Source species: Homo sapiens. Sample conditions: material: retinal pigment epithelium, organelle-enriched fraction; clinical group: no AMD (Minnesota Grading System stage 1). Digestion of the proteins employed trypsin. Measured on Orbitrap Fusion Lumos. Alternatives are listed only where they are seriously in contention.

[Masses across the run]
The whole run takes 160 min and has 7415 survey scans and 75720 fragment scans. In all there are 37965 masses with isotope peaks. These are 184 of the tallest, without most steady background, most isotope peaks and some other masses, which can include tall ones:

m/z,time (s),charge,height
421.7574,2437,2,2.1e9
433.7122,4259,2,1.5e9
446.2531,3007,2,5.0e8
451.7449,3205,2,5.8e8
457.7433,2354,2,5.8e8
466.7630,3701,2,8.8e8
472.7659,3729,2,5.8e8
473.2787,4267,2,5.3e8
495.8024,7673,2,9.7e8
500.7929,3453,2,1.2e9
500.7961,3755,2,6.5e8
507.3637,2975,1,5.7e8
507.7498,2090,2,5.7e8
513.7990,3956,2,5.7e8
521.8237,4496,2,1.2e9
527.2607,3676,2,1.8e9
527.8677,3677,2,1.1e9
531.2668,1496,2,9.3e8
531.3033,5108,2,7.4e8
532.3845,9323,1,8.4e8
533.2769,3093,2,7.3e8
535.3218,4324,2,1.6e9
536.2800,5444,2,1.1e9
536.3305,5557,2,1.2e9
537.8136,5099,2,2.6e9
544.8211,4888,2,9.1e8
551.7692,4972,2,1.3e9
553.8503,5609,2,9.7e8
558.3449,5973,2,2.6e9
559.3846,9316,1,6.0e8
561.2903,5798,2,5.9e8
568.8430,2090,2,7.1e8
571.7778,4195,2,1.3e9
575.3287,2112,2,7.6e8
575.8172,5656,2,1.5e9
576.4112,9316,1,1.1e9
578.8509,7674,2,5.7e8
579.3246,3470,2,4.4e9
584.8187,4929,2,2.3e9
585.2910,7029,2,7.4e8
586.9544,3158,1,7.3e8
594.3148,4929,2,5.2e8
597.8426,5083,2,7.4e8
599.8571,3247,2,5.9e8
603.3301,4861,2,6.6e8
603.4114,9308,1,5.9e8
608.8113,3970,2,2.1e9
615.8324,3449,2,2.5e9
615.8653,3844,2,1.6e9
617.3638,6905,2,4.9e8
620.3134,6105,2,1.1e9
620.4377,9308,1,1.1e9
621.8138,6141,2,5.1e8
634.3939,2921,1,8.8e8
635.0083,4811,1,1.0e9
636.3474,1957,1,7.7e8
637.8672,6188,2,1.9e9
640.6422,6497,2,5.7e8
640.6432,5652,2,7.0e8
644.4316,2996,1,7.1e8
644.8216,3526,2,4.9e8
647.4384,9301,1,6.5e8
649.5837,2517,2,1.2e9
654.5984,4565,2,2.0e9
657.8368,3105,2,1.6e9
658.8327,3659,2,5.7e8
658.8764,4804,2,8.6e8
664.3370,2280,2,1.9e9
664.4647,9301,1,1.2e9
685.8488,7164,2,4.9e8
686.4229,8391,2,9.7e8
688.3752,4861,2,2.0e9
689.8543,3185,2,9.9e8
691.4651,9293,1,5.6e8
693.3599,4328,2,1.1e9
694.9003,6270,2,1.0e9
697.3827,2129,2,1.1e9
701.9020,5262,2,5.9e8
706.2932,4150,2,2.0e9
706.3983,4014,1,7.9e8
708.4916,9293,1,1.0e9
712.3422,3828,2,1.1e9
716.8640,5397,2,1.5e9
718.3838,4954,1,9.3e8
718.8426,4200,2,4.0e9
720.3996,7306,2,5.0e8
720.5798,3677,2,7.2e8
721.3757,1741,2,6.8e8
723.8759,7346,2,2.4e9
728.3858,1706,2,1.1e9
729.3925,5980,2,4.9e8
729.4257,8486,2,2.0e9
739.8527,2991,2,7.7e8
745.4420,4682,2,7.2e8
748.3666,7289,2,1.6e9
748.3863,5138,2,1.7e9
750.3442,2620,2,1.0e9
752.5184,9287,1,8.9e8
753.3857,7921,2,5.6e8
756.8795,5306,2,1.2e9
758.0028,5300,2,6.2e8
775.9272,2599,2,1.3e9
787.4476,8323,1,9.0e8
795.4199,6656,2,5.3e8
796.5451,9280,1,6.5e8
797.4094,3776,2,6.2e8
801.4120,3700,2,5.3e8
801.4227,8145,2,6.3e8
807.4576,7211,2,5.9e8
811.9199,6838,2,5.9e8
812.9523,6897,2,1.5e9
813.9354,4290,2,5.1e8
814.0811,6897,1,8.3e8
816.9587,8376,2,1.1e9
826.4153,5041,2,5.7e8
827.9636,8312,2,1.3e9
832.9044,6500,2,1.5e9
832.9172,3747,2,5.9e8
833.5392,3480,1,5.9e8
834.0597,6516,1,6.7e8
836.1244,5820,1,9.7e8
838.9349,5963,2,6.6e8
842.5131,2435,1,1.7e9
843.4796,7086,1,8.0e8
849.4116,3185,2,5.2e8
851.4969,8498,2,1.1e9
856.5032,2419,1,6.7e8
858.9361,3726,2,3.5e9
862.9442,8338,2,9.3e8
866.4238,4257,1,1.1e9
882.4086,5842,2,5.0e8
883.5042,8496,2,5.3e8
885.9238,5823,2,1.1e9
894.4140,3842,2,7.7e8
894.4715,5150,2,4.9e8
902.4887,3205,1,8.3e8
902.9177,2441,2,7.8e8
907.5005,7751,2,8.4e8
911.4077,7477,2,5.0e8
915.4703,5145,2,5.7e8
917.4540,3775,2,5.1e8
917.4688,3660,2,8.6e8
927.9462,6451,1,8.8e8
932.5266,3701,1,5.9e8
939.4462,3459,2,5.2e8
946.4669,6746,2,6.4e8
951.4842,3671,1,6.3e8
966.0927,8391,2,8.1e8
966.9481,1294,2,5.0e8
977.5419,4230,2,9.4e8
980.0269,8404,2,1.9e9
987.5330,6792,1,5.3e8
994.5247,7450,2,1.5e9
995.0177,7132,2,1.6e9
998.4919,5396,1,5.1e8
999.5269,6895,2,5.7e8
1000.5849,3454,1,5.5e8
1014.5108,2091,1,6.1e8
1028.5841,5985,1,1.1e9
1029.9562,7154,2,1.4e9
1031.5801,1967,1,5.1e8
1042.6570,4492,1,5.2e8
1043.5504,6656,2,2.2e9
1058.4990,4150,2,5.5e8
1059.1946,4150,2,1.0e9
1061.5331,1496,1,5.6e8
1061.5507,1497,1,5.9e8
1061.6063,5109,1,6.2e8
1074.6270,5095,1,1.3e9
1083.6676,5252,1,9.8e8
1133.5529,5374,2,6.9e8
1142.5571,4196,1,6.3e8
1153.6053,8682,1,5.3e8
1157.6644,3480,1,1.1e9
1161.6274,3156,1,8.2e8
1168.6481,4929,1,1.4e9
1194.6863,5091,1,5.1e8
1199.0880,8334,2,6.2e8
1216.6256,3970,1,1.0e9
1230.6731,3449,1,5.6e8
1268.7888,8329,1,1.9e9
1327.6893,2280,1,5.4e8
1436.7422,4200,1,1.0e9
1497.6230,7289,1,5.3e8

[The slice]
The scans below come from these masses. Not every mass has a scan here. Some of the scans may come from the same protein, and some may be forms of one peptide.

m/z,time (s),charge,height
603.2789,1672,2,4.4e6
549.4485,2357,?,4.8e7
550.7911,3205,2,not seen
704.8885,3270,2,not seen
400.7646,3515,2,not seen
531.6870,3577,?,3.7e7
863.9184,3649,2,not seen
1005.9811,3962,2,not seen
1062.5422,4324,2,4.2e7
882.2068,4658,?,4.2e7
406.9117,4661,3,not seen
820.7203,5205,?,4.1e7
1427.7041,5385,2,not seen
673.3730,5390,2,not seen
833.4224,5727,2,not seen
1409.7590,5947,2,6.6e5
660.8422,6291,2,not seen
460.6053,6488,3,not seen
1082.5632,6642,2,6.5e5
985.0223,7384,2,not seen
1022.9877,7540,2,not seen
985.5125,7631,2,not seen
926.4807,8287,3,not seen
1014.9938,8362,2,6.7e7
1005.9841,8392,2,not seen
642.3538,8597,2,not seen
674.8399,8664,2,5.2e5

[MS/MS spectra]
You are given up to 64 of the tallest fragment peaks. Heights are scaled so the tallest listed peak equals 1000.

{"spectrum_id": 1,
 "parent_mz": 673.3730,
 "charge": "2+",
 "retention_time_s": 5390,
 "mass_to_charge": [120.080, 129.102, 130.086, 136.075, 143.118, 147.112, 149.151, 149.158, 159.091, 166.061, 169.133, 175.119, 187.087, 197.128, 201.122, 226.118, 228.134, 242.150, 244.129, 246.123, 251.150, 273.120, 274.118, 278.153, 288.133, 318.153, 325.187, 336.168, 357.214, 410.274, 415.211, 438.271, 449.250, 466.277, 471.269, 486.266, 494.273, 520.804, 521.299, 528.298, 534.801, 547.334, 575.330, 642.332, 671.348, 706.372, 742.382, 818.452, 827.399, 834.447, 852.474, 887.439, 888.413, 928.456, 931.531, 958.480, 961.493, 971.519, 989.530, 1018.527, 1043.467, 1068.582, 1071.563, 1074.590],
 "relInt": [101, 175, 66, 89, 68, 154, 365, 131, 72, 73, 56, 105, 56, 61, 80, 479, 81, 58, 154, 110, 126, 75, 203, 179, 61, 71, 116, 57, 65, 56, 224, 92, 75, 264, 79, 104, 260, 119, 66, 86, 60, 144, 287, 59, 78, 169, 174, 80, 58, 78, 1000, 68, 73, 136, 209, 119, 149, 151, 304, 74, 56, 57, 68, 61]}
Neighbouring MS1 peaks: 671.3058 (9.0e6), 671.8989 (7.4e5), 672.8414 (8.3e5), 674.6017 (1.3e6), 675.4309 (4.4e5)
Explained peaks: 147.112 = y1 | 278.153 = y2 | 415.211 = y3 | 528.298 = y4 | 642.332 = y5 | 852.474 = y7 | 989.530 = y8 | 244.129 = b3 | 357.214 = b4 | 494.273 = b5 | 818.452 = b8 | 931.531 = b9 | 466.277 = b9 2+ | 1068.582 = b10 | 534.801 = b10 2+ | 129.102 = y1-H2O | 130.086 = y1-NH3 | 226.118 = b3-H2O | 228.134 = internal LN | 251.150 = internal IH | 325.187 = internal PLN | 438.271 = internal PLNL | 575.330 = internal PLNLH | 706.372 = internal PLNLHM
Peptide call: GSVIHPLNLHMK
Estimated confidence: 0.99
From: Prenylcysteine oxidase 1 (PCYOX1, Q9UHG3)

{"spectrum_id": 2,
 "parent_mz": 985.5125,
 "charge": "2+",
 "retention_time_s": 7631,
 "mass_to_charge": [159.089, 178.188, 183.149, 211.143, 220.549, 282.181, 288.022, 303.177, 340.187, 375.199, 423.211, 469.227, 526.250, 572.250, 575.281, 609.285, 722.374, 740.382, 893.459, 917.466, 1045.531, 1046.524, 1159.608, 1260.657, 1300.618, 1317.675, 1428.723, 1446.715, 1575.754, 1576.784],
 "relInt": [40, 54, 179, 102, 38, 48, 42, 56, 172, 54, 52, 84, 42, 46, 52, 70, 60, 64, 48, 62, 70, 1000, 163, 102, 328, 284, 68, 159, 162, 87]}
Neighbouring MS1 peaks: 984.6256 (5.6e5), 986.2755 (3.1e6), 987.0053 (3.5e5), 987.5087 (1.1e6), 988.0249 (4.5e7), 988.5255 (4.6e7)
Explained peaks: 375.199 = y3 | 575.281 = y5 | 1046.524 = y9 | 1159.608 = y10 | 1260.657 = y11 | 1317.675 = y12 | 1446.715 = y13 | 1575.754 = y14 | 893.459 = y16 2+ | 282.181 = b3 | 1428.723 = y13-H2O | 183.149 = internal PL-CO | 211.143 = internal PL | 340.187 = internal PLE | 469.227 = internal PLEE | 526.250 = internal PLEEG
Peptide call: IAPLEEGTLPFNLAEAQ(deam)R
Estimated confidence: 0.70
Competing matches: IAPLEEGTLPFN(deam)LAEAQR (0.15)
These differ only in where the modification sits.
From: Electrogenic aspartate/glutamate antiporter SLC25A13, mitochondrial (SLC25A13, Q9UJS0)

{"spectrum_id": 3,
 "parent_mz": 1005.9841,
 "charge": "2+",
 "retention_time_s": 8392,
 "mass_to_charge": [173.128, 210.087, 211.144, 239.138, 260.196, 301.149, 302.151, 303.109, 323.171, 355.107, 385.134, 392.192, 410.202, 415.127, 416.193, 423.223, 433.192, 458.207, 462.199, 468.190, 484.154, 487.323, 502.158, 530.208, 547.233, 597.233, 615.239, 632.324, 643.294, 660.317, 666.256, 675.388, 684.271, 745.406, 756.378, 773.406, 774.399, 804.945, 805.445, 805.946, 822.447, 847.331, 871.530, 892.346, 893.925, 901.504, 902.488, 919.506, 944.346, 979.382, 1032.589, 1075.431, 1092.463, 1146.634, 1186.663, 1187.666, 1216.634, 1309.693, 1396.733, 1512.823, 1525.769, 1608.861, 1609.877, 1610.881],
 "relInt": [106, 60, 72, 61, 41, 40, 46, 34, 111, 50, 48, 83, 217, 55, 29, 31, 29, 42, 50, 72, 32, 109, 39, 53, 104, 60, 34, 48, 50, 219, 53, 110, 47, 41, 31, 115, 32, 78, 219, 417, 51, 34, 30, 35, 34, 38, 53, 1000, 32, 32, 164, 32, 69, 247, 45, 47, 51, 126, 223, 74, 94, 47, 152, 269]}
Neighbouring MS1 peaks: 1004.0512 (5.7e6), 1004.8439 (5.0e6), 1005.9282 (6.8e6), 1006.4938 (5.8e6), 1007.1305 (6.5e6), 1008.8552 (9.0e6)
Explained peaks: 260.196 = y2 | 487.323 = y4 | 675.388 = y6 | 822.447 = y7 | 919.506 = y8 | 1032.589 = y9 | 1146.634 = y10 | 1309.693 = y11 | 1396.733 = y12 | 1525.769 = y13 | 615.239 = b6 | 979.382 = b9 | 1092.463 = b10 | 902.488 = y8-NH3 | 468.190 = b5-H2O | 597.233 = b6-H2O | 684.271 = b7-H2O | 847.331 = b8-H2O | 1075.431 = b10-NH3 | 173.128 = a2 | 211.144 = internal LP | 302.151 = internal PFG | 303.109 = internal GMN | 415.127 = internal D(-h2o)GME | 416.193 = internal GMNI | 433.192 = internal PFGM | 547.233 = internal PFGMN | 660.317 = internal PFGMNI
Peptide call: SLD(-h2o)GMESYNLPFGMNIIK
Estimated confidence: 0.65
Competing matches: S(-h2o)LDGMESYNLPFGMNIIK (0.20)
These differ only in where the modification sits.
From: Solute carrier family 23 member 2 (SLC23A2, Q9UGH3)

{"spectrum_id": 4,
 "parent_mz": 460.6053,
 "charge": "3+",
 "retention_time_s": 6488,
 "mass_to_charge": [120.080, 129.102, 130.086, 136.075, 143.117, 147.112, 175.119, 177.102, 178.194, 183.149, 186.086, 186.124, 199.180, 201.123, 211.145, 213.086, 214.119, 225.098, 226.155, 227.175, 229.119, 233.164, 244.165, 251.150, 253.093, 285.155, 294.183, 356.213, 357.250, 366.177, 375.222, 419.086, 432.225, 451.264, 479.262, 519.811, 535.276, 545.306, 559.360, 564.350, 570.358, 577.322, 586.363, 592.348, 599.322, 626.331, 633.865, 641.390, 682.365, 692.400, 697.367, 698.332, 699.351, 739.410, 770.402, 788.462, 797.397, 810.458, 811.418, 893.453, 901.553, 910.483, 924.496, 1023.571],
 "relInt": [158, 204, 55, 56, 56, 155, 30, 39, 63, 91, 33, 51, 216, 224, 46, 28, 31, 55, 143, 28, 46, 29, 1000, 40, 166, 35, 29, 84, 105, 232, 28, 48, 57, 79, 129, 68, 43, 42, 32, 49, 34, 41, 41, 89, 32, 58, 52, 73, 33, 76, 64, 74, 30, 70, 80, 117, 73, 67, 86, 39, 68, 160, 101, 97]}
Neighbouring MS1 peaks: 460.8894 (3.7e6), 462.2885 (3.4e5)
Explained peaks: 147.112 = y1 | 244.165 = y2 | 357.250 = y3 | 570.358 = y5 | 641.390 = y6 | 788.462 = y7 | 901.553 = y8 | 519.811 = y9 2+ | 577.322 = y10 2+ | 633.865 = y11 2+ | 227.175 = b2 | 479.262 = b4 | 592.348 = b5 | 739.410 = b6 | 810.458 = b7 | 924.496 = b8 | 1023.571 = b9 | 129.102 = y1-H2O | 130.086 = y1-NH3 | 226.155 = y2-H2O | 199.180 = a2 | 451.264 = a4 | 564.350 = a5 | 183.149 = internal IP-CO | 186.086 = internal AN | 186.124 = internal NV-CO | 201.123 = internal LD-CO | 211.145 = internal IP | 214.119 = internal NV | 225.098 = internal DH-CO | 229.119 = internal LD | 251.150 = internal HL | 253.093 = internal DH | 285.155 = internal ANV | 366.177 = internal LDH | 432.225 = internal FANV | 120.080 = Imm-F
Peptide call: LLDHLFANVIPK
Estimated confidence: 0.99
From: Dimethylglycine dehydrogenase, mitochondrial (DMGDH, Q9UI17)

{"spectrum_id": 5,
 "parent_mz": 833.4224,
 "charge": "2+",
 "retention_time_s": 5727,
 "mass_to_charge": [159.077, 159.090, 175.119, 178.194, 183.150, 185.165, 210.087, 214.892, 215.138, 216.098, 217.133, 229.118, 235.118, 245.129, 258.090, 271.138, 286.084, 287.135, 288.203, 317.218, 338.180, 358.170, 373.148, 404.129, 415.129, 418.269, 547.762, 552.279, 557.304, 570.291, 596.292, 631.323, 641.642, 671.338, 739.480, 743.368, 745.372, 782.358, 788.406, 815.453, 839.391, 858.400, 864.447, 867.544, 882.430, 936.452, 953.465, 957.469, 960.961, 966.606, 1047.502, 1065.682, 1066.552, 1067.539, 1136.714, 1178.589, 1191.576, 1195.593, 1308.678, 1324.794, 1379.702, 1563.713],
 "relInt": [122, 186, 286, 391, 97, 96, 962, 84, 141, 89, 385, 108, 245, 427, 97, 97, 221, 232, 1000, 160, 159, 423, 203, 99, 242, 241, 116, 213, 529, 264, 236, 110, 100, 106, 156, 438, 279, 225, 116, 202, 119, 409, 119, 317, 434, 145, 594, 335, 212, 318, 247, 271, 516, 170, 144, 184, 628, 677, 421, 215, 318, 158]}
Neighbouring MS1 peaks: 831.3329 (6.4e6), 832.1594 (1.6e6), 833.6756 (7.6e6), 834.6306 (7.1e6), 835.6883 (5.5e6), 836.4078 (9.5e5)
Explained peaks: 175.119 = y1 | 338.180 = y2 | 745.372 = y5 | 882.430 = y6 | 953.465 = y7 | 1066.552 = y8 | 1195.593 = y9 | 1308.678 = y10 | 1379.702 = y11 | 159.077 = b2 | 287.135 = b3 | 358.170 = b4 | 271.138 = internal AQA
Peptide call: SAQALELAHMLYYR
Estimated confidence: 0.99
From: Transmembrane protein 143 (TMEM143, Q96AN5)

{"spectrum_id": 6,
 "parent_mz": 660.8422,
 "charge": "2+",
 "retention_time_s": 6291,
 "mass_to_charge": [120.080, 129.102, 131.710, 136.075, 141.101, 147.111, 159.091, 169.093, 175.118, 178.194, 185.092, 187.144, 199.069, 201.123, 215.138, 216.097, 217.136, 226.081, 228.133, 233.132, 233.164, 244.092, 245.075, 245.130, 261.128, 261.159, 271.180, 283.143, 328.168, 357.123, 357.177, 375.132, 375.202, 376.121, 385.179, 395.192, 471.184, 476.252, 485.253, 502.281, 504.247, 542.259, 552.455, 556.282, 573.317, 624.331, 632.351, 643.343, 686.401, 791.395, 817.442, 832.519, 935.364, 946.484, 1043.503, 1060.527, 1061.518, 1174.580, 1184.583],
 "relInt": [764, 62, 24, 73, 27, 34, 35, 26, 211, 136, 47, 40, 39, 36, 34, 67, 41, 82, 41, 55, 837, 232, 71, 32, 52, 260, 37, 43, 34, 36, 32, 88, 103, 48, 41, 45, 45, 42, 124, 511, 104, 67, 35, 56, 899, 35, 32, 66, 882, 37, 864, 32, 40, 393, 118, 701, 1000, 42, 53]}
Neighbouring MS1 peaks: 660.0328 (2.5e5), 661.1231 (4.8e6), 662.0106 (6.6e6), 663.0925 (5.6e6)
Explained peaks: 175.118 = y1 | 502.281 = y4 | 573.317 = y5 | 686.401 = y6 | 817.442 = y7 | 946.484 = y8 | 1060.527 = y9 | 261.159 = b2 | 375.202 = b3 | 504.247 = b4 | 485.253 = y4-NH3 | 1043.503 = y9-NH3 | 233.164 = a2 | 476.252 = a4 | 216.097 = internal NE-CO | 217.136 = internal MI-CO | 226.081 = internal NE-H2O | 228.133 = internal LN | 244.092 = internal NE | 245.130 = internal MI | 328.168 = internal PVM | 357.123 = internal NEM-H2O | 357.177 = internal LNE | 375.132 = internal NEM | 120.080 = Imm-F
Peptide call: FLNEMIAPVMR
Estimated confidence: 0.99
From: Prenylcysteine oxidase 1 (PCYOX1, Q9UHG3)

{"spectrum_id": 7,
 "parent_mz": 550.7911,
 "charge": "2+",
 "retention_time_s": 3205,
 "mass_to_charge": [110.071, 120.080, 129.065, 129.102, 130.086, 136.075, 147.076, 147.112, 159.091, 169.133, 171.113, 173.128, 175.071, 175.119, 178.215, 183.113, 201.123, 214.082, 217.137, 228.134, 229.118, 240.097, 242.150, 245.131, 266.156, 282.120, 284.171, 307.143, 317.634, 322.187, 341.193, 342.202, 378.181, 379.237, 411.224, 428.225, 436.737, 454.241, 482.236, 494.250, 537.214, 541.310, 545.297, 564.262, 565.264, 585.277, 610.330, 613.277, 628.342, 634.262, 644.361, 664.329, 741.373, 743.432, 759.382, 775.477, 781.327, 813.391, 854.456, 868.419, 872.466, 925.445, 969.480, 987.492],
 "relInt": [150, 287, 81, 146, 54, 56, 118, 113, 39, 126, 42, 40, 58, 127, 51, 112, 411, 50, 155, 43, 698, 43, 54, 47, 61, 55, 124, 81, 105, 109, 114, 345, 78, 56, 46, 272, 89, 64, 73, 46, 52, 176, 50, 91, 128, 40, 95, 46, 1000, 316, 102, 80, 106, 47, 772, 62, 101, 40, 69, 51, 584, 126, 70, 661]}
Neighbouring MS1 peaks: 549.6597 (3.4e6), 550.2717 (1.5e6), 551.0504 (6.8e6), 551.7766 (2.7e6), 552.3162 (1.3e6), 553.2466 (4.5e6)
Explained peaks: 147.112 = y1 | 284.171 = y2 | 341.193 = y3 | 428.225 = y4 | 541.310 = y5 | 628.342 = y6 | 759.382 = y7 | 872.466 = y8 | 436.737 = y8 2+ | 987.492 = y9 | 494.250 = y9 2+ | 229.118 = b2 | 342.202 = b3 | 129.102 = y1-H2O | 130.086 = y1-NH3 | 610.330 = y6-H2O | 741.373 = y7-H2O | 854.456 = y8-H2O | 969.480 = y9-H2O | 201.123 = a2 | 217.137 = internal LM-CO | 245.131 = internal LM | 282.120 = internal SGH | 110.071 = Imm-H
Peptide call: IDLMSISGHK
Estimated confidence: 0.99
From: Cysteine desulfurase (NFS1, Q9Y697)

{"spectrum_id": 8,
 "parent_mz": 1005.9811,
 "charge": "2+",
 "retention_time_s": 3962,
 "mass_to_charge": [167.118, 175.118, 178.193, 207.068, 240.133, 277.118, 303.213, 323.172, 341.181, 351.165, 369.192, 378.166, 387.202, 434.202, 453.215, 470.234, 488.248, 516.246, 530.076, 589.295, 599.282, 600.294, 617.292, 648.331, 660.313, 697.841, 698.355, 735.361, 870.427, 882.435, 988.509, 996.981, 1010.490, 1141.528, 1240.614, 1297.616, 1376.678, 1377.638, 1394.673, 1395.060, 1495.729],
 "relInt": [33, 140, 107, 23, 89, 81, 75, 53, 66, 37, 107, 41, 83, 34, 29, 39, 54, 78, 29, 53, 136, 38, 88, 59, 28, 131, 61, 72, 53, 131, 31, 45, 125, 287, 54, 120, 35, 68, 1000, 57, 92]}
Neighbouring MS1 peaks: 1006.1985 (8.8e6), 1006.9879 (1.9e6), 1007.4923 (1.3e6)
Explained peaks: 175.118 = y1 | 303.213 = y2 | 648.331 = y5 | 735.361 = y6 | 882.435 = y7 | 1010.490 = y8 | 1141.528 = y9 | 1297.616 = y11 | 1394.673 = y12 | 697.841 = y12 2+ | 1495.729 = y13 | 240.133 = b2 | 387.202 = b3 | 516.246 = b4 | 617.292 = b5 | 870.427 = b8 | 1377.638 = y12-NH3 | 369.192 = b3-H2O | 599.282 = b5-H2O | 488.248 = a4 | 589.295 = a5 | 996.981 = precursor-H2O 2+ | 277.118 = internal FE | 378.166 = internal FET | 660.313 = internal PGVMQF
Peptide call: (pyro)-QKFETPGVMQFSSEEKR
Estimated confidence: 0.99
From: 2-oxoglutarate dehydrogenase-like, mitochondrial (OGDHL, Q9ULD0)

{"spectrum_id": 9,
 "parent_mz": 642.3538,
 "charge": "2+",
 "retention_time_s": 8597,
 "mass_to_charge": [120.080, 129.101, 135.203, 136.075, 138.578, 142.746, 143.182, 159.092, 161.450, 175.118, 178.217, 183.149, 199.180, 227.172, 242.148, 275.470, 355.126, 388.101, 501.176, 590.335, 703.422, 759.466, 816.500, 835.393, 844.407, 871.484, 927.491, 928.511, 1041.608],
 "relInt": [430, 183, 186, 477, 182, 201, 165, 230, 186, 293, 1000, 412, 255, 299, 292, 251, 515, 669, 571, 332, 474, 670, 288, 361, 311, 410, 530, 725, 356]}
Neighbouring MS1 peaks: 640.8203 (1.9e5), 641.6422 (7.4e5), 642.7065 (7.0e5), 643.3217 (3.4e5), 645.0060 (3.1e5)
Explained peaks: 590.335 = y6 | 703.422 = y7 | 816.500 = y8 | 355.126 = b3 | 129.101 = y1-H2O
Peptide call: (pyro)-QQDLLIAALGMK
Estimated confidence: 0.90
From: Isoform Alpha-1 of N-chimaerin (CHN1, P15882-2)

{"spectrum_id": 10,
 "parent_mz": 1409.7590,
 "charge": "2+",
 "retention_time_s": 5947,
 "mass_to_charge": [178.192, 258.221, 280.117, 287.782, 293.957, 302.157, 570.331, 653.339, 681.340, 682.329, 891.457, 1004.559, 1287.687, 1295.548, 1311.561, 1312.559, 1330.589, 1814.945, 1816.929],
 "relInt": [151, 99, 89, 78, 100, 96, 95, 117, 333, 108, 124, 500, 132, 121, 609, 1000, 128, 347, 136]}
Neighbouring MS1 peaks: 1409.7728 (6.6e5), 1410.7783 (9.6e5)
Explained peaks: 1814.945 = y16 | 1287.687 = y23 2+ | 302.157 = b3 | 681.340 = b6 | 1004.559 = b9 | 653.339 = a6
Peptide call: MIGLEHPLIPVQHQYVVTSTISEVK
Estimated confidence: 0.60
From: Dimethylglycine dehydrogenase, mitochondrial (DMGDH, Q9UI17), if the peptide is right

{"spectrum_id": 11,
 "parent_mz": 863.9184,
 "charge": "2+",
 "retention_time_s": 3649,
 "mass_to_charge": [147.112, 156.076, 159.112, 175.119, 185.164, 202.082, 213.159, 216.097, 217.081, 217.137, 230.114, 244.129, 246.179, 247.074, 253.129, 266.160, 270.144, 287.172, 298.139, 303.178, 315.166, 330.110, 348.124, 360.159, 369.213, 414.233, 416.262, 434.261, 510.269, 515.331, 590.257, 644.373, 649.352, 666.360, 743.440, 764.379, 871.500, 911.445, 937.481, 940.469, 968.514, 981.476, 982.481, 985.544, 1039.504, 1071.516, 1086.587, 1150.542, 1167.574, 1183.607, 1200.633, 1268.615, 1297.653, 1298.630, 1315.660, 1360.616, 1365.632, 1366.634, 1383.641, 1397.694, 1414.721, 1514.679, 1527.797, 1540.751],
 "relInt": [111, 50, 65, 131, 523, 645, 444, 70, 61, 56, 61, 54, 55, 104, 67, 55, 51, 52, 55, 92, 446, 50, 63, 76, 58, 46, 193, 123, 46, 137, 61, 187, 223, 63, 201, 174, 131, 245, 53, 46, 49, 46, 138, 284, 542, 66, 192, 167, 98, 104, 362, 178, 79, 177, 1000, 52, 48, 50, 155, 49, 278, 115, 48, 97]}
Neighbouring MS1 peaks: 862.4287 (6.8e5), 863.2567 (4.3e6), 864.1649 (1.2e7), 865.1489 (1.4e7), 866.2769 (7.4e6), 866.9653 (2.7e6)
Explained peaks: 147.112 = y1 | 246.179 = y2 | 434.261 = y4 | 649.352 = y6 | 764.379 = y7 | 911.445 = y8 | 982.481 = y9 | 1039.504 = y10 | 1167.574 = y11 | 1268.615 = y12 | 1383.641 = y13 | 1514.679 = y14 | 213.159 = b2 | 1150.542 = y11-NH3 | 1365.632 = y13-H2O | 185.164 = a2 | 330.110 = internal MDT-H2O | 348.124 = internal MDT | 360.159 = internal LMD | 1366.634 = y13-H2O M+1
Peptide call: VLMDTQGAFDSQSTVK
Estimated confidence: 0.99
From: Atlastin-3 (ATL3, Q6DD88)

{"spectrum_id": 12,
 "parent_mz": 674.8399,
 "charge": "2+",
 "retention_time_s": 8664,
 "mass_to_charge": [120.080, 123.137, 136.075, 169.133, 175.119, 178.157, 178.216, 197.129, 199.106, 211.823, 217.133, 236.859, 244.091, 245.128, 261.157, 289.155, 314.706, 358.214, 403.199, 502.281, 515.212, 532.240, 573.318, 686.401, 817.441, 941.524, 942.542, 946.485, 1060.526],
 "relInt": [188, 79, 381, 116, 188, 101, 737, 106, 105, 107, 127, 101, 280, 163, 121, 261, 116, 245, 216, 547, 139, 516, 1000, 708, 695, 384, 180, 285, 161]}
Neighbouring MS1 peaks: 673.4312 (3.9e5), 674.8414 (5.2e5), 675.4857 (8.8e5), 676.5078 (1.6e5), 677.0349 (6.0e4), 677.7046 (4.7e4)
Relative to scan 6, the neutral mass is about 28.00 Da heavier. Shared peaks include that scan's y1, y4, y5, y6, y7, y8 and y9. Shifted by that mass: scan 6's b2 to 289.155, b3 to 403.199, b4 to 532.240.
Explained peaks: 175.119 = y1 | 502.281 = y4 | 573.318 = y5 | 686.401 = y6 | 817.441 = y7 | 946.485 = y8 | 1060.526 = y9 | 289.155 = b2 | 403.199 = b3 | 532.240 = b4 | 515.212 = b4-NH3 | 261.157 = a2 | 169.133 = internal PV-CO | 197.129 = internal PV | 244.091 = internal NE | 120.080 = Imm-F
Peptide call: (fo)-FLNEMIAPVMR
Estimated confidence: 0.90
From: Prenylcysteine oxidase 1 (PCYOX1, Q9UHG3)

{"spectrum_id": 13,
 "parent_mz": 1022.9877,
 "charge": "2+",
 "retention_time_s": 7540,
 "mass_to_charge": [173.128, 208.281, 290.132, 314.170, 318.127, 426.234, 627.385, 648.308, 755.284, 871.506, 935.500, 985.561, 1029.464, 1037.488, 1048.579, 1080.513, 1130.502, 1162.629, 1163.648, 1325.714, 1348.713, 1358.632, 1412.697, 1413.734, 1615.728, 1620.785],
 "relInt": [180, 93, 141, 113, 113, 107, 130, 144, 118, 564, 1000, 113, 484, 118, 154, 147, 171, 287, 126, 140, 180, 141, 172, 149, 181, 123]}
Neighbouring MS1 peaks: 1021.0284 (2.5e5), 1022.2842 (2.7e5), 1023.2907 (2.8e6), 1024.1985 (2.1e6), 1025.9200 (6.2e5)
Explained peaks: 935.500 = y8 | 1048.579 = y9 | 1162.629 = y10 | 1325.714 = y11 | 1412.697 = y12 | 627.385 = y6-CH4SO | 871.506 = y8-CH4SO | 173.128 = a2
Peptide call: SLDGMESYNLPFGM(ox)NIIK
Estimated confidence: 0.90
From: Solute carrier family 23 member 2 (SLC23A2, Q9UGH3)

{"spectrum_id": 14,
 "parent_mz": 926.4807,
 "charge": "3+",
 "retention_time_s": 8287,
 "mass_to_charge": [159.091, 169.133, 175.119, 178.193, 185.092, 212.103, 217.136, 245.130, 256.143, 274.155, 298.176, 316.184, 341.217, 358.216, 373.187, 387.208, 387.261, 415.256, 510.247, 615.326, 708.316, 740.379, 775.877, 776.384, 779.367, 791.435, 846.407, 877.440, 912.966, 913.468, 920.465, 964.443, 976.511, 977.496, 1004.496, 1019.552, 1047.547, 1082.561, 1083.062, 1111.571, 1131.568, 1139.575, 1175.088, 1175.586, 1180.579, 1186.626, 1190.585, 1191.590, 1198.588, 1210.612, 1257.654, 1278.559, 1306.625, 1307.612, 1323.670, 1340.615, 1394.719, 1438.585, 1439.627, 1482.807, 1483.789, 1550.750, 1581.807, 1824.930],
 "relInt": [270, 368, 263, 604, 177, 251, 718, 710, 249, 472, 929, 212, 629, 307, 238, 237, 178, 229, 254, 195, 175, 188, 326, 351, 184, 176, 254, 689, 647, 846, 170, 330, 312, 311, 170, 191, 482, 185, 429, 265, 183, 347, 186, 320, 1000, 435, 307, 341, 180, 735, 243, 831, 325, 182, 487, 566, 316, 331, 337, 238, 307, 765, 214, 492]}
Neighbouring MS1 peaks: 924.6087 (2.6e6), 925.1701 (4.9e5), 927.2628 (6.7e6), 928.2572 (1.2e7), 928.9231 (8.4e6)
Explained peaks: 175.119 = y1 | 740.379 = y6 | 877.440 = y7 | 976.511 = y8 | 1047.547 = y9 | 1210.612 = y10 | 1323.670 = y11 | 1394.719 = y12 | 1824.930 = y15 | 912.966 = y15 2+ | 977.496 = y16 2+ | 1082.561 = y18 2+ | 1139.575 = y20 2+ | 1175.088 = y21 2+ | 245.130 = b2 | 358.216 = b3 | 1019.552 = b19 2+ | 1131.568 = b21-H2O 2+ | 1175.586 = b22-NH3 2+ | 217.136 = a2 | 920.465 = precursor-H2O 3+ | 212.103 = internal GGP | 387.208 = internal MLAA | 615.326 = internal PFWAL | 159.091 = Imm-W | 913.468 = y15 2+ M+1 | 1083.062 = y18 2+ M+1
Peptide call: LMLAAGGPLEPFWALYAVHNQSHVR
Estimated confidence: 0.99
From: Sulfite oxidase, mitochondrial (SUOX, P51687)

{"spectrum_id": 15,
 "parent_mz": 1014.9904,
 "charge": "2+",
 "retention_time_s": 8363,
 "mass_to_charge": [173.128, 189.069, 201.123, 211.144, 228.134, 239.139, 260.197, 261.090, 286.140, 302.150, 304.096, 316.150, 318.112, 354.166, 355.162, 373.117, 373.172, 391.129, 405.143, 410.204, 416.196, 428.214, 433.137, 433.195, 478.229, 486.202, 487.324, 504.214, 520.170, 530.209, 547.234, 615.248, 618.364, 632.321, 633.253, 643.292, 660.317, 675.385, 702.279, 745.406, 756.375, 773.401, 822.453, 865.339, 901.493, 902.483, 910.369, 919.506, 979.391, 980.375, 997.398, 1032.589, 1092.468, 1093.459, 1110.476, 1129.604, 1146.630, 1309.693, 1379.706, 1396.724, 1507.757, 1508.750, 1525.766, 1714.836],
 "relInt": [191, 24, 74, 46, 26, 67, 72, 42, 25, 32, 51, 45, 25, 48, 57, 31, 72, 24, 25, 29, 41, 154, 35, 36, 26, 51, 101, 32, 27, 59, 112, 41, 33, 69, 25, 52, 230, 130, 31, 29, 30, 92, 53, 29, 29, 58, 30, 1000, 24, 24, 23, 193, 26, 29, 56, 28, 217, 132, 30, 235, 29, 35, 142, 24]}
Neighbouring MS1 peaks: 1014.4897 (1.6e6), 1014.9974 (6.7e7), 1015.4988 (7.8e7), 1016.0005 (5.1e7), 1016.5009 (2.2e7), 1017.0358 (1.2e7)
Compared with scan 13, the neutral mass is about 15.99 Da lighter. Moved by the same mass: that scan's y8 to 919.506, y9 to 1032.589, y10 to 1146.630, y11 to 1309.693, y12 to 1396.724.
Explained peaks: 260.197 = y2 | 487.324 = y4 | 618.364 = y5 | 675.385 = y6 | 822.453 = y7 | 919.506 = y8 | 1032.589 = y9 | 1146.630 = y10 | 1309.693 = y11 | 1396.724 = y12 | 1525.766 = y13 | 201.123 = b2 | 316.150 = b3 | 373.172 = b4 | 504.214 = b5 | 633.253 = b6 | 997.398 = b9 | 1110.476 = b10 | 902.483 = y8-NH3 | 1129.604 = y10-NH3 | 1379.706 = y12-NH3 | 1507.757 = y13-H2O | 1508.750 = y13-NH3 | 355.162 = b4-H2O | 486.202 = b5-H2O | 615.248 = b6-H2O | 702.279 = b7-H2O | 865.339 = b8-H2O | 1092.468 = b10-H2O | 1093.459 = b10-NH3 | 173.128 = a2 | 189.069 = internal GM | 211.144 = internal LP | 228.134 = internal NL | 261.090 = internal ME | 286.140 = internal LDG | 302.150 = internal PFG | 304.096 = internal DGM | 318.112 = internal GME | 405.143 = internal GMES | 416.196 = internal GMNI | 433.137 = internal DGME | 478.229 = internal SYNL | 547.234 = internal PFGMN | 660.317 = internal PFGMNI
Peptide call: SLDGMESYNLPFGMNIIK
Estimated confidence: 0.99
From: Solute carrier family 23 member 2 (SLC23A2, Q9UGH3)

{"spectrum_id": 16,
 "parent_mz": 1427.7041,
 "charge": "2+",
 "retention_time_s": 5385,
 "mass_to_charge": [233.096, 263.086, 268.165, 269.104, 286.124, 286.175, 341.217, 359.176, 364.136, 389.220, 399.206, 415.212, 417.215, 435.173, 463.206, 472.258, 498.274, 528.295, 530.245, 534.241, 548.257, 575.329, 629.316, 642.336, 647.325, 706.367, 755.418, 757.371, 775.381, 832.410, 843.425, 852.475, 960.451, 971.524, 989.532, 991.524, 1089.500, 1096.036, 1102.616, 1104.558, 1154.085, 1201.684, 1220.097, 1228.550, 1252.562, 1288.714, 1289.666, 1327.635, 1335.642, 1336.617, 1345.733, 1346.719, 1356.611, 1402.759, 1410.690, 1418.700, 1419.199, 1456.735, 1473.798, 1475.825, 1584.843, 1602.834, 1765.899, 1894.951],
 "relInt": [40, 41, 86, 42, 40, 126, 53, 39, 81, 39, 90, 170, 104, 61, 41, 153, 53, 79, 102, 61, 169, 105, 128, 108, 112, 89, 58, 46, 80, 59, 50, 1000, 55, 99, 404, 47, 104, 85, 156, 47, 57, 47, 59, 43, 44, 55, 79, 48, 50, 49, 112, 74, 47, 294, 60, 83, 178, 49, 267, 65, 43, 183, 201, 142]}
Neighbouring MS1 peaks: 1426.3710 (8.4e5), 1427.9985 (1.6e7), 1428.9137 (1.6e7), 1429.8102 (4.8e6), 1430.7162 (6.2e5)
Compared with scan 1, this peptide measures about 1508.66 Da heavier. The peaks in common include scan 1's y3, y4, y5, y7 and y8.
Explained peaks: 415.212 = y3 | 528.295 = y4 | 642.336 = y5 | 755.418 = y6 | 852.475 = y7 | 989.532 = y8 | 1102.616 = y9 | 1201.684 = y10 | 1288.714 = y11 | 1345.733 = y12 | 1402.759 = y13 | 1473.798 = y14 | 1602.834 = y15 | 1765.899 = y16 | 1894.951 = y17 | 1154.085 = y21 2+ | 1335.642 = y24 2+ | 286.175 = b3 | 417.215 = b4 | 548.257 = b5 | 647.325 = b6 | 775.381 = b7 | 832.410 = b8 | 960.451 = b9 | 1089.500 = b10 | 1252.562 = b11 | 1584.843 = y15-H2O | 1096.036 = y20-NH3 2+ | 268.165 = b3-H2O | 399.206 = b4-H2O | 530.245 = b5-H2O | 629.316 = b6-H2O | 757.371 = b7-H2O | 389.220 = a4 | 1418.700 = precursor-H2O 2+ | 1419.199 = precursor-NH3 2+ | 233.096 = internal TM | 263.086 = internal MM | 269.104 = internal HM | 341.217 = internal LNL | 359.176 = internal MVQ | 364.136 = internal TMM | 435.173 = internal ATMM | 463.206 = internal TMMV | 575.329 = internal PLNLH | 706.367 = internal PLNLHM
Peptide call: LATMMVQGQEYEAGGSVIHPLNLHMK
Estimated confidence: 0.99
From: Prenylcysteine oxidase 1 (PCYOX1, Q9UHG3)

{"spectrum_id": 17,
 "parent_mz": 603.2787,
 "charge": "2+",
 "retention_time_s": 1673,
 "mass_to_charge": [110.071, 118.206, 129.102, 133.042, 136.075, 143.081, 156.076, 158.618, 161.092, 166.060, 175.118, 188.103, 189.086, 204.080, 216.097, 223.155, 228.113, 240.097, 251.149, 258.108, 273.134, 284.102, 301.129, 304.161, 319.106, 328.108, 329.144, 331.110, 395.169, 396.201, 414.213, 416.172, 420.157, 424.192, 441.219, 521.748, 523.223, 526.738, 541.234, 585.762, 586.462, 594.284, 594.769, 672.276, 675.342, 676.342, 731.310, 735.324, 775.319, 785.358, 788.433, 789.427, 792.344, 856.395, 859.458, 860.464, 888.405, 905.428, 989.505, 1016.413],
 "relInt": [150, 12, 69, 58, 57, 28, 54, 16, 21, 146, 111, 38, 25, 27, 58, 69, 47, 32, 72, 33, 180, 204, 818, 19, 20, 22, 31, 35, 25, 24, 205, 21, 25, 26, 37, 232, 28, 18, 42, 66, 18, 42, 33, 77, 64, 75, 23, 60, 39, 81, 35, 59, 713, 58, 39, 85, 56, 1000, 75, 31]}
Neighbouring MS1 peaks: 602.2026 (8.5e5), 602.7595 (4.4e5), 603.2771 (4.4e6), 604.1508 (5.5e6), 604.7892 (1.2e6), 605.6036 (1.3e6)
Explained peaks: 175.118 = y1 | 304.161 = y2 | 441.219 = y3 | 735.324 = y5 | 792.344 = y6 | 905.428 = y7 | 521.748 = y8 2+ | 301.129 = b2 | 414.213 = b3 | 424.192 = y3-NH3 | 775.319 = y6-NH3 | 888.405 = y7-NH3 | 396.201 = b3-H2O | 273.134 = a2 | 594.769 = precursor-NH3 2+ | 223.155 = internal HL-CO | 251.149 = internal HL | 110.071 = Imm-H | 136.075 = Imm-Y
Peptide call: YHLGMYHER
Estimated confidence: 0.99
From: 2-oxoglutarate dehydrogenase-like, mitochondrial (OGDHL, Q9ULD0)

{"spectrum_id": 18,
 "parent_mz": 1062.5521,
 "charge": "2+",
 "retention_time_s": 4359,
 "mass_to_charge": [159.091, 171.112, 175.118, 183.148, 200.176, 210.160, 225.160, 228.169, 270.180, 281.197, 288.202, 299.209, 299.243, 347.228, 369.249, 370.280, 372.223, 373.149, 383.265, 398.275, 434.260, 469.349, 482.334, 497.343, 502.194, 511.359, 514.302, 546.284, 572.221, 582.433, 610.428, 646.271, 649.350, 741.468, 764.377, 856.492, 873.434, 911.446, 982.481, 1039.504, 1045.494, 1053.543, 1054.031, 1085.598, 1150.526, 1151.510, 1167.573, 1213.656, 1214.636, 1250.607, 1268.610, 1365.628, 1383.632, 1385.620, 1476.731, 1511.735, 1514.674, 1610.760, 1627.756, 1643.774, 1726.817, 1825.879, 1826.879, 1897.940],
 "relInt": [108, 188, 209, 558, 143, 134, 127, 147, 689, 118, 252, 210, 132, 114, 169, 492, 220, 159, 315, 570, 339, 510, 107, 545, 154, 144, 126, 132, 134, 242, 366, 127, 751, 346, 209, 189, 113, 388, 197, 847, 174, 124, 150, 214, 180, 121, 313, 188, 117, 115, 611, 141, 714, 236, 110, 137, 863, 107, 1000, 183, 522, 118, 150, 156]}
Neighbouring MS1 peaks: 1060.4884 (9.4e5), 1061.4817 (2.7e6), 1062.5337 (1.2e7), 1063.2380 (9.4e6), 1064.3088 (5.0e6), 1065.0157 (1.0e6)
Against scan 11, the neutral mass is about 397.27 Da heavier. The peaks in common include that scan's y6, y7, y8, y9, y10, y12, y13 and y14. Moved by the same mass: scan 11's b2 to 610.428 (b6 here).
Explained peaks: 347.228 = y3 | 434.260 = y4 | 649.350 = y6 | 764.377 = y7 | 911.446 = y8 | 982.481 = y9 | 1039.504 = y10 | 1268.610 = y12 | 1383.632 = y13 | 1514.674 = y14 | 1627.756 = y15 | 1726.817 = y16 | 228.169 = b2 | 299.209 = b3 | 398.275 = b4 | 497.343 = b5 | 610.428 = b6 | 741.468 = b7 | 856.492 = b8 | 1085.598 = b10 | 1213.656 = b12 | 1150.526 = y11-NH3 | 1250.607 = y12-H2O | 1365.628 = y13-H2O | 210.160 = b2-H2O | 281.197 = b3-H2O | 200.176 = a2 | 370.280 = a4 | 469.349 = a5 | 582.433 = a6 | 1053.543 = precursor-H2O 2+ | 1054.031 = precursor-NH3 2+ | 171.112 = internal VA | 270.180 = internal VAV | 369.249 = internal VAVV | 383.265 = internal AVVL
Peptide call: KVAVVLMDTQGAFDSQSTVK
Estimated confidence: 0.99
From: Atlastin-3 (ATL3, Q6DD88)

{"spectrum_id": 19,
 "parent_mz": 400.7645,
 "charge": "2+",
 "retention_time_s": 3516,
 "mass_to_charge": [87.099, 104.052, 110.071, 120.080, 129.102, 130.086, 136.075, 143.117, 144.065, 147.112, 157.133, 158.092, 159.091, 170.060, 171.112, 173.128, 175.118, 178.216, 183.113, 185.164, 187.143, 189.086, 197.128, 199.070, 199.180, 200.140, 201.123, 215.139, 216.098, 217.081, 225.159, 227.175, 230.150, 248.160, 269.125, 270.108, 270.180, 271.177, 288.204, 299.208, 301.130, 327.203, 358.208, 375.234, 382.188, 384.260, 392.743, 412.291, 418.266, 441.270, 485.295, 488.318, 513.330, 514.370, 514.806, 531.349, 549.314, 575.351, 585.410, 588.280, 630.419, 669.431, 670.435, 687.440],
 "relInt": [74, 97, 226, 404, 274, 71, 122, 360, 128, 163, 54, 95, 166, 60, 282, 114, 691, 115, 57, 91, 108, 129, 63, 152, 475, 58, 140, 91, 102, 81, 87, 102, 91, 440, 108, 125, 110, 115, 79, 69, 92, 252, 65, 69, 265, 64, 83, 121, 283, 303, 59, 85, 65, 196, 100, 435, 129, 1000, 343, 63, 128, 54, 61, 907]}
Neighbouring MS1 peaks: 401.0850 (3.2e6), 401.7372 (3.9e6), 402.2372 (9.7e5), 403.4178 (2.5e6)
Explained peaks: 147.112 = y1 | 248.160 = y2 | 418.266 = y4 | 531.349 = y5 | 630.419 = y6 | 687.440 = y7 | 171.112 = b2 | 270.180 = b3 | 129.102 = y1-H2O | 130.086 = y1-NH3 | 230.150 = y2-H2O | 201.123 = y4-NH3 2+ | 669.431 = y7-H2O | 143.117 = a2 | 327.203 = internal GVLG
Peptide call: IGVLGITK
Estimated confidence: 0.99
From: Solute carrier family 23 member 2 (SLC23A2, Q9UGH3) (or a close relative)

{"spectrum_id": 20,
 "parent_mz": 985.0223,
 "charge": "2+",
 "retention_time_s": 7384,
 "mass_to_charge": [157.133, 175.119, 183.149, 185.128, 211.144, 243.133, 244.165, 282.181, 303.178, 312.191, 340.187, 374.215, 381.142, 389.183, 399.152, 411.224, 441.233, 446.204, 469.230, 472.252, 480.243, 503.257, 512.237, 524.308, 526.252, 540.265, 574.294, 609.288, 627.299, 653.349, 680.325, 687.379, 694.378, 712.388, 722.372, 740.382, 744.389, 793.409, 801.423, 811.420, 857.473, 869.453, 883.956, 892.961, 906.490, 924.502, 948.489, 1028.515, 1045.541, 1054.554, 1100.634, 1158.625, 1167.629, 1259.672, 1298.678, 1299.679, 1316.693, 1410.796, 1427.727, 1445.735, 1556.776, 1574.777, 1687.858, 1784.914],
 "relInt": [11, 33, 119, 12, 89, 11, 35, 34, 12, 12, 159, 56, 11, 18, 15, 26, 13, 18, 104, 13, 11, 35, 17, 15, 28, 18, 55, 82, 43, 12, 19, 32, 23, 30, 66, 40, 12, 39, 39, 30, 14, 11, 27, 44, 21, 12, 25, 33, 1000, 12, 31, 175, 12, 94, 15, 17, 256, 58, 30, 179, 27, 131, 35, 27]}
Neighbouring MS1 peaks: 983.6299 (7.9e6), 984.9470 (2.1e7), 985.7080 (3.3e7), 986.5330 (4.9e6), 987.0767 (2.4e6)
Explained peaks: 175.119 = y1 | 303.178 = y2 | 374.215 = y3 | 503.257 = y4 | 574.294 = y5 | 687.379 = y6 | 801.423 = y7 | 948.489 = y8 | 1045.541 = y9 | 1158.625 = y10 | 1259.672 = y11 | 1316.693 = y12 | 1445.735 = y13 | 1574.777 = y14 | 1687.858 = y15 | 1784.914 = y16 | 892.961 = y16 2+ | 185.128 = b2 | 282.181 = b3 | 524.308 = b5 | 653.349 = b6 | 811.420 = b8 | 924.502 = b9 | 1028.515 = y9-NH3 | 1298.678 = y12-H2O | 1299.679 = y12-NH3 | 1427.727 = y13-H2O | 1556.776 = y14-H2O | 883.956 = y16-H2O 2+ | 793.409 = b8-H2O | 906.490 = b9-H2O | 157.133 = a2 | 183.149 = internal PL-CO | 211.144 = internal PL | 243.133 = internal LE | 312.191 = internal TLP | 340.187 = internal PLE | 411.224 = internal APLE | 469.230 = internal PLEE | 472.252 = internal LPFN | 526.252 = internal PLEEG | 627.299 = internal PLEEGT
Peptide call: IAPLEEGTLPFNLAEAQR
Estimated confidence: 0.99
From: Electrogenic aspartate/glutamate antiporter SLC25A13, mitochondrial (SLC25A13, Q9UJS0)

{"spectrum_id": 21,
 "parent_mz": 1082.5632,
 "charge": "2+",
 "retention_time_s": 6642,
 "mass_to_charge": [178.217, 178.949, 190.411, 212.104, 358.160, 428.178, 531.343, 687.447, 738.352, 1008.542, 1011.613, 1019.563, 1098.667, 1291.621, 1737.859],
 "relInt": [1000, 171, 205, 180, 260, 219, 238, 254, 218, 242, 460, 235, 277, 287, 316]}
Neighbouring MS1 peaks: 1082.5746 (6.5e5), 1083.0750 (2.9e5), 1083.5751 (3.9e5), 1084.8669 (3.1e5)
Explained peaks: 531.343 = y5 | 687.447 = y7 | 1011.613 = y10 | 1098.667 = y11
Peptide call: GIFGTGNGSTSSSPNIGVLGITK
Estimated confidence: 0.60
From: Solute carrier family 23 member 2 (SLC23A2, Q9UGH3), if the peptide is right

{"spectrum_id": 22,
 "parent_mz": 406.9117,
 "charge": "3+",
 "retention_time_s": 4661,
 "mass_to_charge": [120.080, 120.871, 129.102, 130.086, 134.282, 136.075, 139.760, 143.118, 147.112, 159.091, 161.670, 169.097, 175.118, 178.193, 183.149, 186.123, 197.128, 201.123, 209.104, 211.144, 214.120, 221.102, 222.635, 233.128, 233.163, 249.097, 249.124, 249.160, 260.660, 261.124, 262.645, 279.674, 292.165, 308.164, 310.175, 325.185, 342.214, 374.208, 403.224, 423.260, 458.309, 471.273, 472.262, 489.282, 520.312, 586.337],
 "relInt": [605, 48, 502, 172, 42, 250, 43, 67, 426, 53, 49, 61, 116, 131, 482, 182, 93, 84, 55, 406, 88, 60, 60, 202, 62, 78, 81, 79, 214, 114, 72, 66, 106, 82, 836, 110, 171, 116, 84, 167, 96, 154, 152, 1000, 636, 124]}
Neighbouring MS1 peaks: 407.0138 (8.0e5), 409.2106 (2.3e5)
Explained peaks: 147.112 = y1 | 310.175 = y2 | 423.260 = y3 | 520.312 = y4 | 260.660 = y4 2+ | 214.120 = b2 | 342.214 = b3 | 489.282 = b4 | 586.337 = b5 | 129.102 = y1-H2O | 130.086 = y1-NH3 | 292.165 = y2-H2O | 325.185 = b3-NH3 | 471.273 = b4-H2O | 186.123 = a2 | 183.149 = internal PL-CO | 211.144 = internal PL | 374.208 = internal PIY | 120.080 = Imm-F | 136.075 = Imm-Y
Peptide call: NVKFPLPIYK
Estimated confidence: 0.99
From: Solute carrier family 23 member 2 (SLC23A2, Q9UGH3)

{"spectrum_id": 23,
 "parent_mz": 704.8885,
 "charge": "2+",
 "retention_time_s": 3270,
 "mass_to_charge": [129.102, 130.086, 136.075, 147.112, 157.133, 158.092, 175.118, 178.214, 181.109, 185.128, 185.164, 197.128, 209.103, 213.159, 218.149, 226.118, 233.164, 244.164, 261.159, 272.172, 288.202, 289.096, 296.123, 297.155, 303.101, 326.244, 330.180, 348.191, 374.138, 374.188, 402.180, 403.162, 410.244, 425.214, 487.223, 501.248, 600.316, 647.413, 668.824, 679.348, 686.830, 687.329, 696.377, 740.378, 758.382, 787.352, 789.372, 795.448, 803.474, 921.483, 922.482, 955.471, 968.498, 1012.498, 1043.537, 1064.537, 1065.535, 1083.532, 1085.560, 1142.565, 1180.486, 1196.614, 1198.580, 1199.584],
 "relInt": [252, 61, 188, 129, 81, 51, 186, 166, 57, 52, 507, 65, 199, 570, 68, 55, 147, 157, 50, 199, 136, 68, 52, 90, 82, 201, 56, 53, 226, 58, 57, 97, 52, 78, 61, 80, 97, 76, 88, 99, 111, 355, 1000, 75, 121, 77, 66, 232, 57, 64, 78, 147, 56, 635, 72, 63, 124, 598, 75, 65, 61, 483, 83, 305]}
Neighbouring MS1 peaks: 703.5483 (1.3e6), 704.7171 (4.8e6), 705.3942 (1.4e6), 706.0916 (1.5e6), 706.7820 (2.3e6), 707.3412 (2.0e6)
Explained peaks: 175.118 = y1 | 272.172 = y2 | 696.377 = y6 | 795.448 = y7 | 955.471 = y8 | 1012.498 = y9 | 1083.532 = y10 | 1196.614 = y11 | 213.159 = b2 | 326.244 = b3 | 158.092 = y1-NH3 | 679.348 = y6-NH3 | 921.483 = b9-NH3 | 185.164 = a2 | 157.133 = internal LA-CO | 185.128 = internal LA | 197.128 = internal VP | 226.118 = internal PQ | 289.096 = internal AGC(cam) | 297.155 = internal PQA | 402.180 = internal LAGC(cam) | 425.214 = internal PQAQ
Peptide call: IVLAGC(cam)VPQAQPR
Estimated confidence: 0.99
From: Threonylcarbamoyladenosine tRNA methylthiotransferase (CDKAL1, Q5VV42)

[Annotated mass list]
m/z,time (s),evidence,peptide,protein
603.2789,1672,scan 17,YHLGMYHER,OGDHL
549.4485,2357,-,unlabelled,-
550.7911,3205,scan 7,IDLMSISGHK,NFS1
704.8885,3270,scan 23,IVLAGC(cam)VPQAQPR,CDKAL1
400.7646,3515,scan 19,IGVLGITK,SLC23A2 (or a close relative)
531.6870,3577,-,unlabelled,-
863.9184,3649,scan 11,VLMDTQGAFDSQSTVK,ATL3
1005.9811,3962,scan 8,(pyro)-QKFETPGVMQFSSEEKR,OGDHL
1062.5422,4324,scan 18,KVAVVLMDTQGAFDSQSTVK,ATL3
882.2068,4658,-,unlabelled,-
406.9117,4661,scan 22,NVKFPLPIYK,SLC23A2
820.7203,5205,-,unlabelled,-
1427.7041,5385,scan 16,LATMMVQGQEYEAGGSVIHPLNLHMK,PCYOX1
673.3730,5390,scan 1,GSVIHPLNLHMK,PCYOX1
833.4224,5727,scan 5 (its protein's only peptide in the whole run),SAQALELAHMLYYR,TMEM143 (rests on one peptide)
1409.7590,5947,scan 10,MIGLEHPLIPVQHQYVVTSTISEVK (uncertain),"DMGDH, if the peptide is right"
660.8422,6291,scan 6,FLNEMIAPVMR,PCYOX1
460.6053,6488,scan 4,LLDHLFANVIPK,DMGDH
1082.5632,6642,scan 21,GIFGTGNGSTSSSPNIGVLGITK (uncertain),"SLC23A2, if the peptide is right"
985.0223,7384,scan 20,IAPLEEGTLPFNLAEAQR,SLC25A13
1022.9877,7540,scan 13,SLDGMESYNLPFGM(ox)NIIK,SLC23A2
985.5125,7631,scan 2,IAPLEEGTLPFNLAEAQ(deam)R (site uncertain),SLC25A13
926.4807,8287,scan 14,LMLAAGGPLEPFWALYAVHNQSHVR,SUOX
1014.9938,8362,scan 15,SLDGMESYNLPFGMNIIK,SLC23A2
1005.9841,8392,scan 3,SLD(-h2o)GMESYNLPFGMNIIK (site uncertain),SLC23A2
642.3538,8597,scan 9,(pyro)-QQDLLIAALGMK,CHN1
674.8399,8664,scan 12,(fo)-FLNEMIAPVMR,PCYOX1

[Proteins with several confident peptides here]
- Scans 1, 6, 12 and 16: 3 peptides of Prenylcysteine oxidase 1 (PCYOX1, Q9UHG3). These scans cover residues 75-100 and 212-222 of its 505 residues.
- Scans 3, 13, 15, 19 and 22: 3 peptides of Solute carrier family 23 member 2 (SLC23A2, Q9UGH3). These scans cover residues 289-298, 445-452 and 594-611 of its 650 residues. 1 of the peptides could also come from a close relative. Scan 21 may belong here too.
- Scans 8 and 17: 2 peptides of 2-oxoglutarate dehydrogenase-like, mitochondrial (OGDHL, Q9ULD0). These scans cover residues 223-239 and 336-344 of its 1010 residues.
- Scans 11 and 18: 2 peptides of Atlastin-3 (ATL3, Q6DD88). These scans cover residues 135-154 of its 541 residues.